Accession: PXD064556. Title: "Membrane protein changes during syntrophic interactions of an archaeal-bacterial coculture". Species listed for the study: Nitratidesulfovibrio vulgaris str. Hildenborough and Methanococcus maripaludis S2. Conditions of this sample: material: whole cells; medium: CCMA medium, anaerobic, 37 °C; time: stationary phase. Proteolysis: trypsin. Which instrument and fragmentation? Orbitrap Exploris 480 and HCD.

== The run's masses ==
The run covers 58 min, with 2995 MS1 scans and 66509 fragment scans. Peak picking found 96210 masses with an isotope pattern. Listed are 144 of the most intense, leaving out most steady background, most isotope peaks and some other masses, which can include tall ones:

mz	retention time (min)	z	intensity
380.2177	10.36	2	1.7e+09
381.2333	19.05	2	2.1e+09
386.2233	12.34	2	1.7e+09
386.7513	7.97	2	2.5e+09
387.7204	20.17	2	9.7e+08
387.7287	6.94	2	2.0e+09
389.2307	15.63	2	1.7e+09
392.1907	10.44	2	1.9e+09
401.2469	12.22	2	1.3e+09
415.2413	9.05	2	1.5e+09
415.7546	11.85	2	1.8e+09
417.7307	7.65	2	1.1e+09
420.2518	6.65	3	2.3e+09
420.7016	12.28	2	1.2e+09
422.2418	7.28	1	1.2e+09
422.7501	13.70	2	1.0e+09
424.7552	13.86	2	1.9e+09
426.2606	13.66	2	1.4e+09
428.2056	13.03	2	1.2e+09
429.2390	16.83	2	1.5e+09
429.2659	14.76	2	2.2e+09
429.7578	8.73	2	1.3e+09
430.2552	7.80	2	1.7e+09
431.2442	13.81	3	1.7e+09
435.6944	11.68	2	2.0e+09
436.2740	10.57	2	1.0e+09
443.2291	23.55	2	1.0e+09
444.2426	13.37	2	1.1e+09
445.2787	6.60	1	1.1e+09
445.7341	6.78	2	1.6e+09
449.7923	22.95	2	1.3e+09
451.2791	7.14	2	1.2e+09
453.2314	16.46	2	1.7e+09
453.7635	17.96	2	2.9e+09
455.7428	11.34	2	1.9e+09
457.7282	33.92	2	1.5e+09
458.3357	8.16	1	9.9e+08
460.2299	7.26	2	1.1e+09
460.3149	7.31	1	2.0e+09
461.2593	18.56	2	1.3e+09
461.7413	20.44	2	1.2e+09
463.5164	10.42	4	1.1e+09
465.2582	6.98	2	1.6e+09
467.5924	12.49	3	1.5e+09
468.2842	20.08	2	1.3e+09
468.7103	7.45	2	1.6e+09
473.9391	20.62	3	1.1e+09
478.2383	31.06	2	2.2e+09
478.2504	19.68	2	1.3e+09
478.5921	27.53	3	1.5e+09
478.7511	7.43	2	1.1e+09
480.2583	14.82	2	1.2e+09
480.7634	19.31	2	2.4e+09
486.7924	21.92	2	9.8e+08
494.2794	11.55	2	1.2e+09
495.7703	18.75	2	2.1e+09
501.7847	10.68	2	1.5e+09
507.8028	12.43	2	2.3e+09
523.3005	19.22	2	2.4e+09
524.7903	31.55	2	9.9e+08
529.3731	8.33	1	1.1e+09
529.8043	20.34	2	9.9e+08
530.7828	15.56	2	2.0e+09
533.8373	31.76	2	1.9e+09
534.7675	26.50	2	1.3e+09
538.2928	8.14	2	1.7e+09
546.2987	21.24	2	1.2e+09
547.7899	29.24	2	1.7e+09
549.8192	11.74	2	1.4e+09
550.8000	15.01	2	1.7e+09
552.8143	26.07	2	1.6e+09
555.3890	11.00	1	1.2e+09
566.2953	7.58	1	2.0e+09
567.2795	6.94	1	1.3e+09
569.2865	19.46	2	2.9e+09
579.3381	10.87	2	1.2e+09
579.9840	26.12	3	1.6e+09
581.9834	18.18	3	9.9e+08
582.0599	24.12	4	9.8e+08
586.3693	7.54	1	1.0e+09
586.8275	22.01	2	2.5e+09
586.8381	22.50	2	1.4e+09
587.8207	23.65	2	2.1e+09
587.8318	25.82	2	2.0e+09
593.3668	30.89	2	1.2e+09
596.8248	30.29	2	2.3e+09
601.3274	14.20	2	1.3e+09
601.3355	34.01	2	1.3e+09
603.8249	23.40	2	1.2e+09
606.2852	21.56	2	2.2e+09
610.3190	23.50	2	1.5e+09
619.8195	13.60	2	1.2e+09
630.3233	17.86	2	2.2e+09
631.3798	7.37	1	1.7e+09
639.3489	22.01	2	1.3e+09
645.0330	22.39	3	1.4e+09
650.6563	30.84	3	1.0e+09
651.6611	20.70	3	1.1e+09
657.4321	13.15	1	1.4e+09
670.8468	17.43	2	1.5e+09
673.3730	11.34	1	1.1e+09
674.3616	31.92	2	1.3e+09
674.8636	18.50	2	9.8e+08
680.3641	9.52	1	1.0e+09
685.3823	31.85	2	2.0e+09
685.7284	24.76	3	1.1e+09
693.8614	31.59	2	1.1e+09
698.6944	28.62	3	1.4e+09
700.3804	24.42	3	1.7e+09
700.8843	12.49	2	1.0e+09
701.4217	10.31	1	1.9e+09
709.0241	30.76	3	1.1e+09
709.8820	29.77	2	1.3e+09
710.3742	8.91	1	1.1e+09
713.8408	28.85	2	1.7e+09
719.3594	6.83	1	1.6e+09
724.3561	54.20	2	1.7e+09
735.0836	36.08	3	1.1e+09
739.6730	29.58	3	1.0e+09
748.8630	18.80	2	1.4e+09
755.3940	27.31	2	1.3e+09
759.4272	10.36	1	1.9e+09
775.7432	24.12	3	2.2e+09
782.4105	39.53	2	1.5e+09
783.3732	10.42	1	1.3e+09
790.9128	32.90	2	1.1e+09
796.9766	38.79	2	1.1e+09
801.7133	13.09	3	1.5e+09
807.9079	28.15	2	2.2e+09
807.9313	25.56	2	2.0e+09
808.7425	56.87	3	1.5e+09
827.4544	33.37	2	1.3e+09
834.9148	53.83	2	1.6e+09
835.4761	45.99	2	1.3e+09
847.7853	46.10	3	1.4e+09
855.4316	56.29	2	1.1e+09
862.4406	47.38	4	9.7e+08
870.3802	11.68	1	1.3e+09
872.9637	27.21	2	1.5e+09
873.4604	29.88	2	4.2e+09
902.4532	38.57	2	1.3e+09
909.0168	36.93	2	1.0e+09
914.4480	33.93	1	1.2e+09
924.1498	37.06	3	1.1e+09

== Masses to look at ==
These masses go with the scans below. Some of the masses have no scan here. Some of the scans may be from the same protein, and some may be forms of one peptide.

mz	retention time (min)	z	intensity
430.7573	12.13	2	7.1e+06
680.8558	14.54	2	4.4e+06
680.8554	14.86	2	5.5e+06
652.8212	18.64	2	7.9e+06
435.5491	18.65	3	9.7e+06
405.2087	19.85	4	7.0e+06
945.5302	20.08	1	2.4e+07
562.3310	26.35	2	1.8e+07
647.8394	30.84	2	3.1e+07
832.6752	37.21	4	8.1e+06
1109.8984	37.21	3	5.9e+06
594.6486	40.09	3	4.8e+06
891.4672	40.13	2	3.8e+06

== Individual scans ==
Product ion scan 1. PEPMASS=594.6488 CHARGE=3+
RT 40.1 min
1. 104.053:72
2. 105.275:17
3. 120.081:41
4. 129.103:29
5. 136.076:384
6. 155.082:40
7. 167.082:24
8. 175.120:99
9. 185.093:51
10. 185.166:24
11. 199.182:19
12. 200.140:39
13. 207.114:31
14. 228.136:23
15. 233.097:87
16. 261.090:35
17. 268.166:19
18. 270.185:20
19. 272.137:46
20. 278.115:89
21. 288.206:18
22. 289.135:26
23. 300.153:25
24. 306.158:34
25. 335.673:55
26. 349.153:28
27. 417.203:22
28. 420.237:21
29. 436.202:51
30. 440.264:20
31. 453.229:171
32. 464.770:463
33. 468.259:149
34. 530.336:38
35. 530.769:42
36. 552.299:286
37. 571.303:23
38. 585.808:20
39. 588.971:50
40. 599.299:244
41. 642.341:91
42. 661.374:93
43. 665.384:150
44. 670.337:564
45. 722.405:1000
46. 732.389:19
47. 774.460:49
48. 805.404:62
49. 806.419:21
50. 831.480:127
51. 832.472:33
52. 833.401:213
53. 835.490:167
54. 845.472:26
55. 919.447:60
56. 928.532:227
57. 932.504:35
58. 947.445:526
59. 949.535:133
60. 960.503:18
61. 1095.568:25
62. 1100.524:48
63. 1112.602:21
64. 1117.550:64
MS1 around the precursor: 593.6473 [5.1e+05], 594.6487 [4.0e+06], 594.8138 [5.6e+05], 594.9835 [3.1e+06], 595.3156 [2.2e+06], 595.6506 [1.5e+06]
Ion assignments: 175.120 [y1 +R] | 306.158 [y2 +M] | 453.229 [y3 +F] | 552.299 [y4 +V] | 665.384 [y5 +L] | 722.405 [y6 +G] | 835.490 [y7 +I] | 949.535 [y8 +N] | 1112.602 [y9 +Y] | 272.137 [b2 +RD] | 468.259 [b4 +PV] | 599.299 [b5 +M] | 300.153 [b5(2+)] | 670.337 [b6 +A] | 335.673 [b6(2+)] | 833.401 [b7 +Y] | 417.203 [b7(2+)] | 947.445 [b8 +N] | 530.769 [b9(2+) +I] | 1117.550 [b10 +G] | 289.135 [y2-17] | 436.202 [y3-17] | 932.504 [y8-17] | 1095.568 [y9-17] | 1100.524 [b10-17] | 440.264 [a4] | 571.303 [a5] | 642.341 [a6] | 805.404 [a7] | 919.447 [a8] | 588.971 [precursor-17(3+)] | 200.140 [int. NI-28] | 228.136 [int. NI] | 270.185 [int. GLV] | 278.115 [int. YN] | 349.153 [int. AYN] | 104.053 [immonium M] | 120.081 [immonium F] | 136.076 [immonium Y]
Top hit: RDPVMAYNIGLVFMR
How sure: firm, 99%
Also possible: none
Likely also present: EMPGLMELIR, charge 2, m/z 594.81; its peaks: 261.090 [b2] | 288.206 [y2] | 530.336 [y4] | 661.374 [y5] | 774.460 [y6] | 831.480 [y7] | 928.532 [y8]

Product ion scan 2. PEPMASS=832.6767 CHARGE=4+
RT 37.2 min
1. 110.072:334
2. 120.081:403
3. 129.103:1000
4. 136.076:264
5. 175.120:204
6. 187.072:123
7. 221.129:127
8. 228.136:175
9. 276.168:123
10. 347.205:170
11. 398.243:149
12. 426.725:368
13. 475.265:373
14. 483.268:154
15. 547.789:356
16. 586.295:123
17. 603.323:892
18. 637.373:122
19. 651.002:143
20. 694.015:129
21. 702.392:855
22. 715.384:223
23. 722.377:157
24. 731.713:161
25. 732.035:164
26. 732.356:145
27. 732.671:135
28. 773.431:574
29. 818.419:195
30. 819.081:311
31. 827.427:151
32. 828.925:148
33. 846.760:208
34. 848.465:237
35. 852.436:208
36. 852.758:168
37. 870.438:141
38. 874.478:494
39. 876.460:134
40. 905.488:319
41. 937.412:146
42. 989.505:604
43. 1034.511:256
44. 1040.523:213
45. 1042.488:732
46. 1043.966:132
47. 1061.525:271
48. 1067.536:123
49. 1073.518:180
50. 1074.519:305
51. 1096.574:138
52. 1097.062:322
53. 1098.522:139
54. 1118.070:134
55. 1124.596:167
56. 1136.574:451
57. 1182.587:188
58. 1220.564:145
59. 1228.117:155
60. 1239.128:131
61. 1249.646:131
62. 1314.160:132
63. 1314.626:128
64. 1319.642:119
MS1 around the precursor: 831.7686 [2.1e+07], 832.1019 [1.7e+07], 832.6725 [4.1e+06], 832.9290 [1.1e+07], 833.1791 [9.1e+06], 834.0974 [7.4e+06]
Ion assignments: 175.120 [y1 +R] | 276.168 [y2 +T] | 347.205 [y3 +A] | 475.265 [y4 +Q] | 603.323 [y5 +Q] | 702.392 [y6 +V] | 773.431 [y7 +A] | 874.478 [y8 +T] | 989.505 [y9 +D] | 1136.574 [y10 +F] | 715.384 [b7] | 852.436 [b8 +H] | 426.725 [b8(2+)] | 483.268 [b9(2+) +L] | 547.789 [b10(2+) +E] | 818.419 [b15(2+)] | 586.295 [y5-17] | 187.072 [int. AD] | 228.136 [int. VQ] | 110.072 [immonium H] | 120.081 [immonium F]
Top hit: KVDMGAIHLELGNQEKADELFDTAVQQATR
How sure: firm, 99%
Also possible: none

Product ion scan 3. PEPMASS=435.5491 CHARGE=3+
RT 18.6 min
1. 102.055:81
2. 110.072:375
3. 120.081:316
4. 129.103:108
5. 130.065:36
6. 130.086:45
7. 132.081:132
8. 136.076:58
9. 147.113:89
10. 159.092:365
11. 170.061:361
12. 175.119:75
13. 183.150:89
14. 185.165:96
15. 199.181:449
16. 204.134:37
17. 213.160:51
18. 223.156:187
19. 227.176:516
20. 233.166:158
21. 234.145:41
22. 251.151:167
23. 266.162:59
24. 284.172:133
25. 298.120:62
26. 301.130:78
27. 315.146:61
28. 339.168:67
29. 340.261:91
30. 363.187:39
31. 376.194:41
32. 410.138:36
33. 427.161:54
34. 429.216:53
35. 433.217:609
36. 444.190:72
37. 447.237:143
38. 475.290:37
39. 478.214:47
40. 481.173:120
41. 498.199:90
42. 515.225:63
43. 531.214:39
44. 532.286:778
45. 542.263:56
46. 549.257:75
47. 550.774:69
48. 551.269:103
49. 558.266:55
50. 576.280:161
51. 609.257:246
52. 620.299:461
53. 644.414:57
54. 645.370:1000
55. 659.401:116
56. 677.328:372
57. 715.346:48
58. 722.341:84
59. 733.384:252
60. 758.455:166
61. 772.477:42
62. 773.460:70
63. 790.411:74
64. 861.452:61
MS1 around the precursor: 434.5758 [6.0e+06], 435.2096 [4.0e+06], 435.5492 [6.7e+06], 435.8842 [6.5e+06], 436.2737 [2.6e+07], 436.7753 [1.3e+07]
Ion assignments: 147.113 [y1 +K] | 284.172 [y2 +H] | 447.237 [y3 +Y] | 576.280 [y4 +E] | 677.328 [y5 +T] | 339.168 [y5(2+)] | 790.411 [y6 +L] | 861.452 [y7 +A] | 315.146 [b2 +WQ] | 444.190 [b3 +E] | 515.225 [b4 +A] | 129.103 [y1-18] | 130.086 [y1-17] | 266.162 [y2-18] | 558.266 [y4-18] | 550.774 [y9-18(2+)] | 551.269 [y9-17(2+)] | 298.120 [b2-17] | 427.161 [b3-17] | 498.199 [b4-17] | 102.055 [immonium E] | 110.072 [immonium H] | 136.076 [immonium Y] | 159.092 [immonium W]
Top hit: WQEALTEYHK
How sure: firm, 99%
Also possible: none
Likely also present: ILIVGSGGR, charge 2, m/z 436.27; its peaks: 175.119 [y1] | 227.176 [b2] | 340.261 [b3] | 376.194 [y4] | 433.217 [y5] | 532.286 [y6] | 645.370 [y7] | 758.455 [y8]

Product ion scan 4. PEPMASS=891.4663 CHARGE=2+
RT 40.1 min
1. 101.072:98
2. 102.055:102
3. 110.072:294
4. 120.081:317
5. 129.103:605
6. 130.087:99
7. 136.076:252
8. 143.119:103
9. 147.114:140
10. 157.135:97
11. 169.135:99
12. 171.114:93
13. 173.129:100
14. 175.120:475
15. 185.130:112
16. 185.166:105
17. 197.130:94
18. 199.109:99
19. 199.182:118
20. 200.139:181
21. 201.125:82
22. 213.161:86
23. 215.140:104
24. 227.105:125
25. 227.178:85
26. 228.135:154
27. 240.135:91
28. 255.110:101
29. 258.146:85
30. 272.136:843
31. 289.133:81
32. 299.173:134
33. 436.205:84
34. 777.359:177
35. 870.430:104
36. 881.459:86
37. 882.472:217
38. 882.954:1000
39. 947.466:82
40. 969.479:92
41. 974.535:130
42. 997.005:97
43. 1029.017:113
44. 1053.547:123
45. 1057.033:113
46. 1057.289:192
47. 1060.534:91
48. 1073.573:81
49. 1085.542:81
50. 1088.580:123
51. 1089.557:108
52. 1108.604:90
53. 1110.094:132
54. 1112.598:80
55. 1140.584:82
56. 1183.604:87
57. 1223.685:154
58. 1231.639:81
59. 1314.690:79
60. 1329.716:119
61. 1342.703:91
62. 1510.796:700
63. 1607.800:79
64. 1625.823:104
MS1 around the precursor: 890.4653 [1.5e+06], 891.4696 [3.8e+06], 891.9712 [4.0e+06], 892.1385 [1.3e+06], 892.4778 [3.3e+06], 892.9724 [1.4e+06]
Same neutral mass as scan 1, in a different charge state and at about the same time. Shared peaks include that scan's b2, y1 and y9.
Ion assignments: 175.120 [y1 +R] | 1112.598 [y9] | 1314.690 [y11 +MA] | 1510.796 [y13 +PV] | 1625.823 [y14 +D] | 272.136 [b2 +RD] | 1060.534 [b9] | 1329.716 [b12 +GLV] | 1607.800 [b14 +FM] | 289.133 [y2-17] | 436.205 [y3-17] | 255.110 [b2-17] | 882.472 [precursor-18(2+)] | 882.954 [precursor-17(2+)] | 143.119 [int. IG-28] | 169.135 [int. PV-28] | 171.114 [int. IG] | 185.166 [int. LV-28] | 197.130 [int. PV] | 200.139 [int. NI-28] | 213.161 [int. LV] | 228.135 [int. NI] | 120.081 [immonium F] | 136.076 [immonium Y]
Top hit: RDPVMAYNIGLVFMR
How sure: firm, 99%
Also possible: none

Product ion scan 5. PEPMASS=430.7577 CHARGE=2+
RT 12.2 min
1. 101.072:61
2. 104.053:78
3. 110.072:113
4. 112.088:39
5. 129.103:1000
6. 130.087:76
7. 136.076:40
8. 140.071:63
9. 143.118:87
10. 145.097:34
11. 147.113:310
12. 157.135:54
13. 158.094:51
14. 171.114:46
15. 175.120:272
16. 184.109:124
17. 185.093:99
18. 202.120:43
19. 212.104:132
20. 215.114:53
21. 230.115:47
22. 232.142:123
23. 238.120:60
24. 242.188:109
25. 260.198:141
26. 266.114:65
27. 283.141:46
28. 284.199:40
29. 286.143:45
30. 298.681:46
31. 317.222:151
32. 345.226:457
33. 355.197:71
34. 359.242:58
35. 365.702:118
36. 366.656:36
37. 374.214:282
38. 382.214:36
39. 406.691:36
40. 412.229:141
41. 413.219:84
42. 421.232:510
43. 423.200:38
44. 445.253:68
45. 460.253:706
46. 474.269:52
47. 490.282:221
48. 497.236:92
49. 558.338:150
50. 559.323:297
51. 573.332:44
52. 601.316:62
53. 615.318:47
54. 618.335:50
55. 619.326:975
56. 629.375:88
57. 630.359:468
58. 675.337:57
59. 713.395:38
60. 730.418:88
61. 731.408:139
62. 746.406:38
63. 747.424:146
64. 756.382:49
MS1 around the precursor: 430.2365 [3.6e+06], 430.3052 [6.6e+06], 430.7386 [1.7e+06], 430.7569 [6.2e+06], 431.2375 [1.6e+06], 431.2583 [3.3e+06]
Ion assignments: 175.120 [y1 +R] | 359.242 [y3 +AL] | 490.282 [y4 +M] | 619.326 [y5 +E] | 747.424 [y6 +K] | 374.214 [y6(2+)] | 242.188 [b2 +LK] | 158.094 [y1-17] | 601.316 [y5-18] | 365.702 [y6-17(2+)] | 104.053 [immonium M] | 112.088 [immonium R-17]
Top hit: LKEMALR
How sure: firm, 98%
Also possible: none

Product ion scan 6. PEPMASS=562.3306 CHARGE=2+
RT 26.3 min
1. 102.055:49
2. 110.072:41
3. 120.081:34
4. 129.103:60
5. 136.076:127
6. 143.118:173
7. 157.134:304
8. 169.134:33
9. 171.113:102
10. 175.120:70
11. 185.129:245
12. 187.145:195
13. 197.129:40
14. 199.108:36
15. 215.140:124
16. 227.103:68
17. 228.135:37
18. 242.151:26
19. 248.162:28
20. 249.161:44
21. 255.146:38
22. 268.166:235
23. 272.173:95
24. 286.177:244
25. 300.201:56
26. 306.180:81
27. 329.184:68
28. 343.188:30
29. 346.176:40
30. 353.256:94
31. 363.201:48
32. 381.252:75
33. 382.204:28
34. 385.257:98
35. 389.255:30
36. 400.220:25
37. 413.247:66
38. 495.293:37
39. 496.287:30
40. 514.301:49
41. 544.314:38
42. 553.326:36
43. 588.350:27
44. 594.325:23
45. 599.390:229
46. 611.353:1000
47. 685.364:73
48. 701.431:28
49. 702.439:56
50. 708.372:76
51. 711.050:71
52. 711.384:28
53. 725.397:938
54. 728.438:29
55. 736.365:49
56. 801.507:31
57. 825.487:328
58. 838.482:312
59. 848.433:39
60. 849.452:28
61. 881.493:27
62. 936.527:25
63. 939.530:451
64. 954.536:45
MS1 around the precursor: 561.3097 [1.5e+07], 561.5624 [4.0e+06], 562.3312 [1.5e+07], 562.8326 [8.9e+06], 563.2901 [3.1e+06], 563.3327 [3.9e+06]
Ion assignments: 175.120 [y1 +R] | 272.173 [y2 +P] | 385.257 [y3 +L] | 514.301 [y4 +E] | 611.353 [y5 +P] | 306.180 [y5(2+)] | 725.397 [y6 +N] | 363.201 [y6(2+)] | 838.482 [y7 +I] | 939.530 [y8 +T] | 185.129 [b2 +AL] | 286.177 [b3 +T] | 255.146 [y2-17] | 496.287 [y4-18] | 594.325 [y5-17] | 708.372 [y6-17] | 268.166 [b3-18] | 381.252 [b4-18] | 495.293 [b5-18] | 157.134 [a2] | 553.326 [precursor-18(2+)] | 187.145 [int. LT-28] | 197.129 [int. LT-18] | 199.108 [int. PE-28] | 215.140 [int. LT] | 227.103 [int. PE] | 228.135 [int. IN] | 329.184 [int. TIN] | 102.055 [immonium E]
Top hit: ALTINPELPR
How sure: firm, 99%
Also possible: none

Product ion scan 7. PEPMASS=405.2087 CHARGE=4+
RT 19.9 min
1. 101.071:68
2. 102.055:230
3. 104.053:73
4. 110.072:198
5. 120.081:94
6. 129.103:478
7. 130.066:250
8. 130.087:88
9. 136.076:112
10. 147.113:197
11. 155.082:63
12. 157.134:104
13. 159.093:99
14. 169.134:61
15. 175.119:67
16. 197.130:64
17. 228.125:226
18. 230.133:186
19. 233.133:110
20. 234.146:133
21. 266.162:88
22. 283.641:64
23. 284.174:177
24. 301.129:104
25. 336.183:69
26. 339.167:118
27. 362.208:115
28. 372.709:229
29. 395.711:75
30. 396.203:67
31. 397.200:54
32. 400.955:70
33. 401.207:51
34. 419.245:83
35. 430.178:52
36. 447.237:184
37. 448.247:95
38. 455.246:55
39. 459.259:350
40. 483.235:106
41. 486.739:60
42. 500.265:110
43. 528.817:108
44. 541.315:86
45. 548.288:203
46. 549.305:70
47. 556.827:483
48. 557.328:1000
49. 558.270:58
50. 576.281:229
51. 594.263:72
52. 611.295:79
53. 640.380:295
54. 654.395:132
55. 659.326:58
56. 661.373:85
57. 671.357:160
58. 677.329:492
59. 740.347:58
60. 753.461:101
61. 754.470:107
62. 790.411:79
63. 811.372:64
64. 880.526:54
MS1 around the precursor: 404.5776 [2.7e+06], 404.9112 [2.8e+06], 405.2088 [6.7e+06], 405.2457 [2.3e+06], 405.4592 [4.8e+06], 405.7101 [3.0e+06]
Relative to scan 3, the neutral mass is about 313.18 Da heavier. The peaks in common include that scan's y1, y2, y3, y4, y5, y5(2+) and y6.
Ion assignments: 147.113 [y1 +K] | 284.174 [y2 +H] | 447.237 [y3 +Y] | 576.281 [y4 +E] | 677.329 [y5 +T] | 339.167 [y5(2+)] | 790.411 [y6 +L] | 395.711 [y6(2+)] | 500.265 [b4] | 129.103 [y1-18] | 130.087 [y1-17] | 266.162 [y2-18] | 558.270 [y4-18] | 659.326 [y5-18] | 486.739 [y8-18(2+)] | 483.235 [b4-17] | 611.295 [b5-17] | 740.347 [b6-17] | 811.372 [b7-17] | 101.071 [a1] | 400.955 [precursor-17(4+)] | 430.178 [int. EYH] | 102.055 [immonium E] | 110.072 [immonium H] | 136.076 [immonium Y] | 159.093 [immonium W] | 401.207 [precursor-17(4+)+i]
Top hit: QGKWQEALTEYHK
How sure: firm, 99%
Also possible: none
Likely also present: VGVRVELPGASK, charge 3, m/z 404.58; its peaks: 234.146 [y2] | 362.208 [y4] | 459.259 [y5] | 640.380 [b6] | 753.461 [b7]

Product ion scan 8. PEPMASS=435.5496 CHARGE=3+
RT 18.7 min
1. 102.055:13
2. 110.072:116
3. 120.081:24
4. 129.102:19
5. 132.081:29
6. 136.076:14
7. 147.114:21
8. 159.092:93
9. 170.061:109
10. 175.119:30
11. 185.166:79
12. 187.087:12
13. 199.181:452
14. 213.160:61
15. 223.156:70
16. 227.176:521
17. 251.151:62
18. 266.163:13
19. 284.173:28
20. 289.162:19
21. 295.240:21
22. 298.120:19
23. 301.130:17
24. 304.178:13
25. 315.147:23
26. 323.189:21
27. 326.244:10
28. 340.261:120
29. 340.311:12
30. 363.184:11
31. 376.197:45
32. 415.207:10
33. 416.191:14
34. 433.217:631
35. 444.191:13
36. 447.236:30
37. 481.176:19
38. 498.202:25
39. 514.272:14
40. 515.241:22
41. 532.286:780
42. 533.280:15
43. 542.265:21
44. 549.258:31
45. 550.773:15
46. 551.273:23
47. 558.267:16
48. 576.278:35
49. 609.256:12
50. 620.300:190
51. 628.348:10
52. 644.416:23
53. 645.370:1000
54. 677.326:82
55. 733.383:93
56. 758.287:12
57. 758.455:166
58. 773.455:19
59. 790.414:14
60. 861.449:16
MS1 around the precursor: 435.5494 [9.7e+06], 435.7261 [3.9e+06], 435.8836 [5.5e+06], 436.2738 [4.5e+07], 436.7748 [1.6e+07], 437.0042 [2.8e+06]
The same precursor as scan 3 and at about the same time. The peaks in common include scan 3's b3, y1, y2, y3, y4, y5, y6 and y7.
Ion assignments: 147.114 [y1 +K] | 284.173 [y2 +H] | 447.236 [y3 +Y] | 576.278 [y4 +E] | 677.326 [y5 +T] | 790.414 [y6 +L] | 861.449 [y7 +A] | 315.147 [b2 +WQ] | 444.191 [b3 +E] | 129.102 [y1-18] | 266.163 [y2-18] | 558.267 [y4-18] | 550.773 [y9-18(2+)] | 551.273 [y9-17(2+)] | 298.120 [b2-17] | 498.202 [b4-17] | 416.191 [a3] | 102.055 [immonium E] | 110.072 [immonium H] | 136.076 [immonium Y] | 159.092 [immonium W]
Top hit: WQEALTEYHK
How sure: good, 90%
Also possible: none
Likely also present: ILIVGSGGR, charge 2, m/z 436.27; its peaks: 175.119 [y1] | 227.176 [b2] | 289.162 [y3] | 340.261 [b3] | 376.197 [y4] | 433.217 [y5] | 532.286 [y6] | 645.370 [y7] | 758.455 [y8]

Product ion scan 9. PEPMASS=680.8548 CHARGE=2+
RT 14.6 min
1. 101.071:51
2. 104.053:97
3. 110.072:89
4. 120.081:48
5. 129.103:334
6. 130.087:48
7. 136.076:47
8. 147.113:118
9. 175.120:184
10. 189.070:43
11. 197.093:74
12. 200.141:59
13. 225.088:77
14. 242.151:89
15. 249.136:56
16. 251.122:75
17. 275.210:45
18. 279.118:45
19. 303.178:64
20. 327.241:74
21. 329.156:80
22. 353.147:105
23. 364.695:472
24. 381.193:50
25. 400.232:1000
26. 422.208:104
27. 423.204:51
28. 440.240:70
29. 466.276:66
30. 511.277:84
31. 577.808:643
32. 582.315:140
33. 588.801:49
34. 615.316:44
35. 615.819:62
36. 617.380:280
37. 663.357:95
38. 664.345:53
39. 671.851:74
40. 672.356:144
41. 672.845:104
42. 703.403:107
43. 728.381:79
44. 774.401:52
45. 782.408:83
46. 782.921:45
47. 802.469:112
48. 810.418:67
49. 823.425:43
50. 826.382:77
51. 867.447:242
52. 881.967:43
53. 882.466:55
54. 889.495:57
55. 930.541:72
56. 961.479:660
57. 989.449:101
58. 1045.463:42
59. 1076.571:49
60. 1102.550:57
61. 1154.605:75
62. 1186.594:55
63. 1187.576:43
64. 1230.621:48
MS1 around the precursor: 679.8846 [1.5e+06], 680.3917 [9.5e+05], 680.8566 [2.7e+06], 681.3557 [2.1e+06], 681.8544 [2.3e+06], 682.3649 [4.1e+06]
Ion assignments: 175.120 [y1 +R] | 303.178 [y2 +Q] | 400.232 [y3 +P] | 728.381 [y6 +GRD] | 364.695 [y6(2+)] | 422.208 [y7(2+) +N[Deamidated]] | 242.151 [b3 +IAG] | 961.479 [b9] | 1186.594 [b11 +PQ] | 826.382 [y7-17] | 989.449 [y8-17] | 615.316 [b6-18] | 671.851 [precursor-18(2+)] | 329.156 [int. N[Deamidated]GR] | 101.071 [immonium Q] | 136.076 [immonium Y]
Top hit: IAGIYN[Deamidated]GRDPQR
How sure: good, 90%
Also possible: none

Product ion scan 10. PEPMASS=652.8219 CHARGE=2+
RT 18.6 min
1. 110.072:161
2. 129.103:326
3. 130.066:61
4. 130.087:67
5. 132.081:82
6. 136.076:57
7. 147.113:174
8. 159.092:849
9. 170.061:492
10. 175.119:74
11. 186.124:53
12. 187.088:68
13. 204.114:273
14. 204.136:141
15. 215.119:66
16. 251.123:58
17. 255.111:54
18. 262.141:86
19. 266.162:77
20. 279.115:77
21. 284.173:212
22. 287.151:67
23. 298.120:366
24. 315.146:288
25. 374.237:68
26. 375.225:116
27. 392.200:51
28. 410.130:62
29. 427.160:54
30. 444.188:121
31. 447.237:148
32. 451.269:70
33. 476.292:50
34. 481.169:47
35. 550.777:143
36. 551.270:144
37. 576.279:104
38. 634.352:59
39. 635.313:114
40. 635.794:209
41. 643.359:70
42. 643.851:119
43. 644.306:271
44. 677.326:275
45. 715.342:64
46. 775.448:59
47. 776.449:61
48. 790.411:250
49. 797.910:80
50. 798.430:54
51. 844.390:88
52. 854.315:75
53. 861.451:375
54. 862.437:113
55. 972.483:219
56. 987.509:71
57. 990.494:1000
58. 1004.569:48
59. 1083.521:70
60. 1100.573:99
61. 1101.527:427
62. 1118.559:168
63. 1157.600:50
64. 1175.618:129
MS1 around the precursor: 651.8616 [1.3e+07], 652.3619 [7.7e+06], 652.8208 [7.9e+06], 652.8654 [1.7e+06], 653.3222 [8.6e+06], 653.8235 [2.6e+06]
Same neutral mass as scan 8, at another charge and at about the same time. The peaks in common include that scan's b3, y1, y2, y3, y4, y5, y6 and y7.
Ion assignments: 147.113 [y1 +K] | 284.173 [y2 +H] | 447.237 [y3 +Y] | 576.279 [y4 +E] | 677.326 [y5 +T] | 790.411 [y6 +L] | 861.451 [y7 +A] | 990.494 [y8 +E] | 1118.559 [y9 +Q] | 315.146 [b2 +WQ] | 444.188 [b3 +E] | 129.103 [y1-18] | 130.087 [y1-17] | 266.162 [y2-18] | 972.483 [y8-18] | 1101.527 [y9-17] | 550.777 [y9-18(2+)] | 551.270 [y9-17(2+)] | 298.120 [b2-17] | 427.160 [b3-17] | 287.151 [a2] | 644.306 [precursor-17(2+)] | 110.072 [immonium H] | 136.076 [immonium Y] | 159.092 [immonium W]
Top hit: WQEALTEYHK
How sure: firm, 99%
Also possible: none

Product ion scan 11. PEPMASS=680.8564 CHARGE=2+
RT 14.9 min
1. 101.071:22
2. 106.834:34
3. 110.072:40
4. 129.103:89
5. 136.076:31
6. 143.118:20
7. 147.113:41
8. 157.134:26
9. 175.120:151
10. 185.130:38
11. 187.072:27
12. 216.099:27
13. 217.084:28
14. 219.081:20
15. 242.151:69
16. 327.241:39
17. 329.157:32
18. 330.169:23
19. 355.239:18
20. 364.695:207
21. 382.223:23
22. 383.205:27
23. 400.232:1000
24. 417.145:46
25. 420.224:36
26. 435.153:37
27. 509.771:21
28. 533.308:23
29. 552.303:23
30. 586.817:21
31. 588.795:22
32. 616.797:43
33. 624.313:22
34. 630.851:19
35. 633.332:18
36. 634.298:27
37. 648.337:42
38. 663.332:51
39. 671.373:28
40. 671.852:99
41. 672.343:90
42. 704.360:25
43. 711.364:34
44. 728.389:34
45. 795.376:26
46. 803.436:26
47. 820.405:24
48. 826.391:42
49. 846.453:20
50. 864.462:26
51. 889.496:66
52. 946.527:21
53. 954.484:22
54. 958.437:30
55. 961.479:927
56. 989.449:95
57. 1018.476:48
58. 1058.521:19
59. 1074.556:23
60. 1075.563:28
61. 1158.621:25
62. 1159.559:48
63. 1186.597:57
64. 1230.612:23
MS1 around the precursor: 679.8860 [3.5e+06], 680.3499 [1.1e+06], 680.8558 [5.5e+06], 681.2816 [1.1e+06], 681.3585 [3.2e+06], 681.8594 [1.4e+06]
Same precursor as scan 9 and at about the same time. Recurring here: scan 9's b3, b9, b11, y1, y3, y6 and y6(2+).
Ion assignments: 175.120 [y1 +R] | 400.232 [y3 +PQ] | 728.389 [y6 +GRD] | 364.695 [y6(2+)] | 588.795 [y10(2+)] | 624.313 [y11(2+) +A] | 185.130 [b2 +IA] | 242.151 [b3 +G] | 355.239 [b4 +I] | 633.332 [b6 +YN[Deamidated]] | 846.453 [b8 +GR] | 961.479 [b9 +D] | 1186.597 [b11 +PQ] | 382.223 [y3-18] | 383.205 [y3-17] | 711.364 [y6-17] | 826.391 [y7-17] | 989.449 [y8-17] | 1159.559 [y10-17] | 157.134 [a2] | 327.241 [a4] | 671.852 [precursor-18(2+)] | 672.343 [precursor-17(2+)] | 329.157 [int. N[Deamidated]GR] | 101.071 [immonium Q] | 136.076 [immonium Y]
Top hit: IAGIYN[Deamidated]GRDPQR
How sure: good, 90%
Also possible: none

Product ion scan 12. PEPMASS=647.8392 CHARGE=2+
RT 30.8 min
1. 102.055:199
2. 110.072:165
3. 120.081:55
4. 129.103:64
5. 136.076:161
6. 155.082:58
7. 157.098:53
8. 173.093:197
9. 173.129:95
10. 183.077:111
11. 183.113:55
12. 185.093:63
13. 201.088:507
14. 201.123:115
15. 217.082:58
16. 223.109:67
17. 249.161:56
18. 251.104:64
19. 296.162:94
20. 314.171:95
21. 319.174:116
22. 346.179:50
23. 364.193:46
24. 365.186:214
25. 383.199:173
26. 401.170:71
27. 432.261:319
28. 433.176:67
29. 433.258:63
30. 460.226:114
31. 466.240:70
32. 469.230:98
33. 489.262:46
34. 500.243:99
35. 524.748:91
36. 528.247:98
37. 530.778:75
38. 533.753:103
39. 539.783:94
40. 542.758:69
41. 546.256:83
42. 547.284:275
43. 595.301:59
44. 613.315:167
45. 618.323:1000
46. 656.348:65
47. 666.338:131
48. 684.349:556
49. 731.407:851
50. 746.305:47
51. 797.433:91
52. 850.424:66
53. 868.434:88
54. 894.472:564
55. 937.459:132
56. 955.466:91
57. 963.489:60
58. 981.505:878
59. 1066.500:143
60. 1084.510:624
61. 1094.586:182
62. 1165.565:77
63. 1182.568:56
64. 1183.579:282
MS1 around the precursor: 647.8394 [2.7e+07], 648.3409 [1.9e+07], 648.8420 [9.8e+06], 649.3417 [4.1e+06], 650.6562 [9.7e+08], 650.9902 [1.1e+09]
Ion assignments: 319.174 [y3 +SGR] | 432.261 [y4 +I] | 547.284 [y5 +D] | 618.323 [y6 +A] | 731.407 [y7 +I] | 894.472 [y8 +Y] | 981.505 [y9 +S] | 1094.586 [y10 +L] | 201.088 [b2 +EA] | 314.171 [b3 +L] | 963.489 [y9-18] | 183.077 [b2-18] | 296.162 [b3-18] | 546.256 [b5-18] | 102.055 [a1] | 173.093 [a2] | 173.129 [int. LS-28] | 183.113 [int. LS-18] | 201.123 [int. LS] | 223.109 [int. SY-28] | 251.104 [int. SY] | 136.076 [immonium Y]
Top hit: EALSYIADISGR
How sure: firm, 99%
Also possible: none

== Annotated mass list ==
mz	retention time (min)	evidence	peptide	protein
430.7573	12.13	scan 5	LKEMALR	DNA 3'-5' helicase (Q72AD5)
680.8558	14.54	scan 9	IAGIYN[Deamidated]GRDPQR	TPR domain protein/response regulator receiver domain protein (Q727B8)
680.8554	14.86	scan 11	IAGIYN[Deamidated]GRDPQR	TPR domain protein/response regulator receiver domain protein (Q727B8)
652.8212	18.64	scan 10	WQEALTEYHK	TPR domain protein/response regulator receiver domain protein (Q727B8)
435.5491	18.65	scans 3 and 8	WQEALTEYHK	TPR domain protein/response regulator receiver domain protein (Q727B8)
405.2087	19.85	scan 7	QGKWQEALTEYHK	TPR domain protein/response regulator receiver domain protein (Q727B8)
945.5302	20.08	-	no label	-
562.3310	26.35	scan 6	ALTINPELPR	TPR domain protein/response regulator receiver domain protein (Q727B8)
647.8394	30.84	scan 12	EALSYIADISGR	TPR domain protein/response regulator receiver domain protein (Q727B8)
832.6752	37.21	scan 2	KVDMGAIHLELGNQEKADELFDTAVQQATR	TPR domain protein/response regulator receiver domain protein (Q727B8)
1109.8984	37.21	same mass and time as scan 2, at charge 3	KVDMGAIHLELGNQEKADELFDTAVQQATR	TPR domain protein/response regulator receiver domain protein (Q727B8)
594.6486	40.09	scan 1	RDPVMAYNIGLVFMR	TPR domain protein/response regulator receiver domain protein (Q727B8)
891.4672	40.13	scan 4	RDPVMAYNIGLVFMR	TPR domain protein/response regulator receiver domain protein (Q727B8)

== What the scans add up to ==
- Scans 1, 2, 3, 4, 6, 7, 8, 9, 10, 11 and 12: 7 peptides of TPR domain protein/response regulator receiver domain protein (DVU_2937, Q727B8, Nitratidesulfovibrio vulgaris). These scans cover residues 261-314, 348-360 and 395-419 of its 451 residues.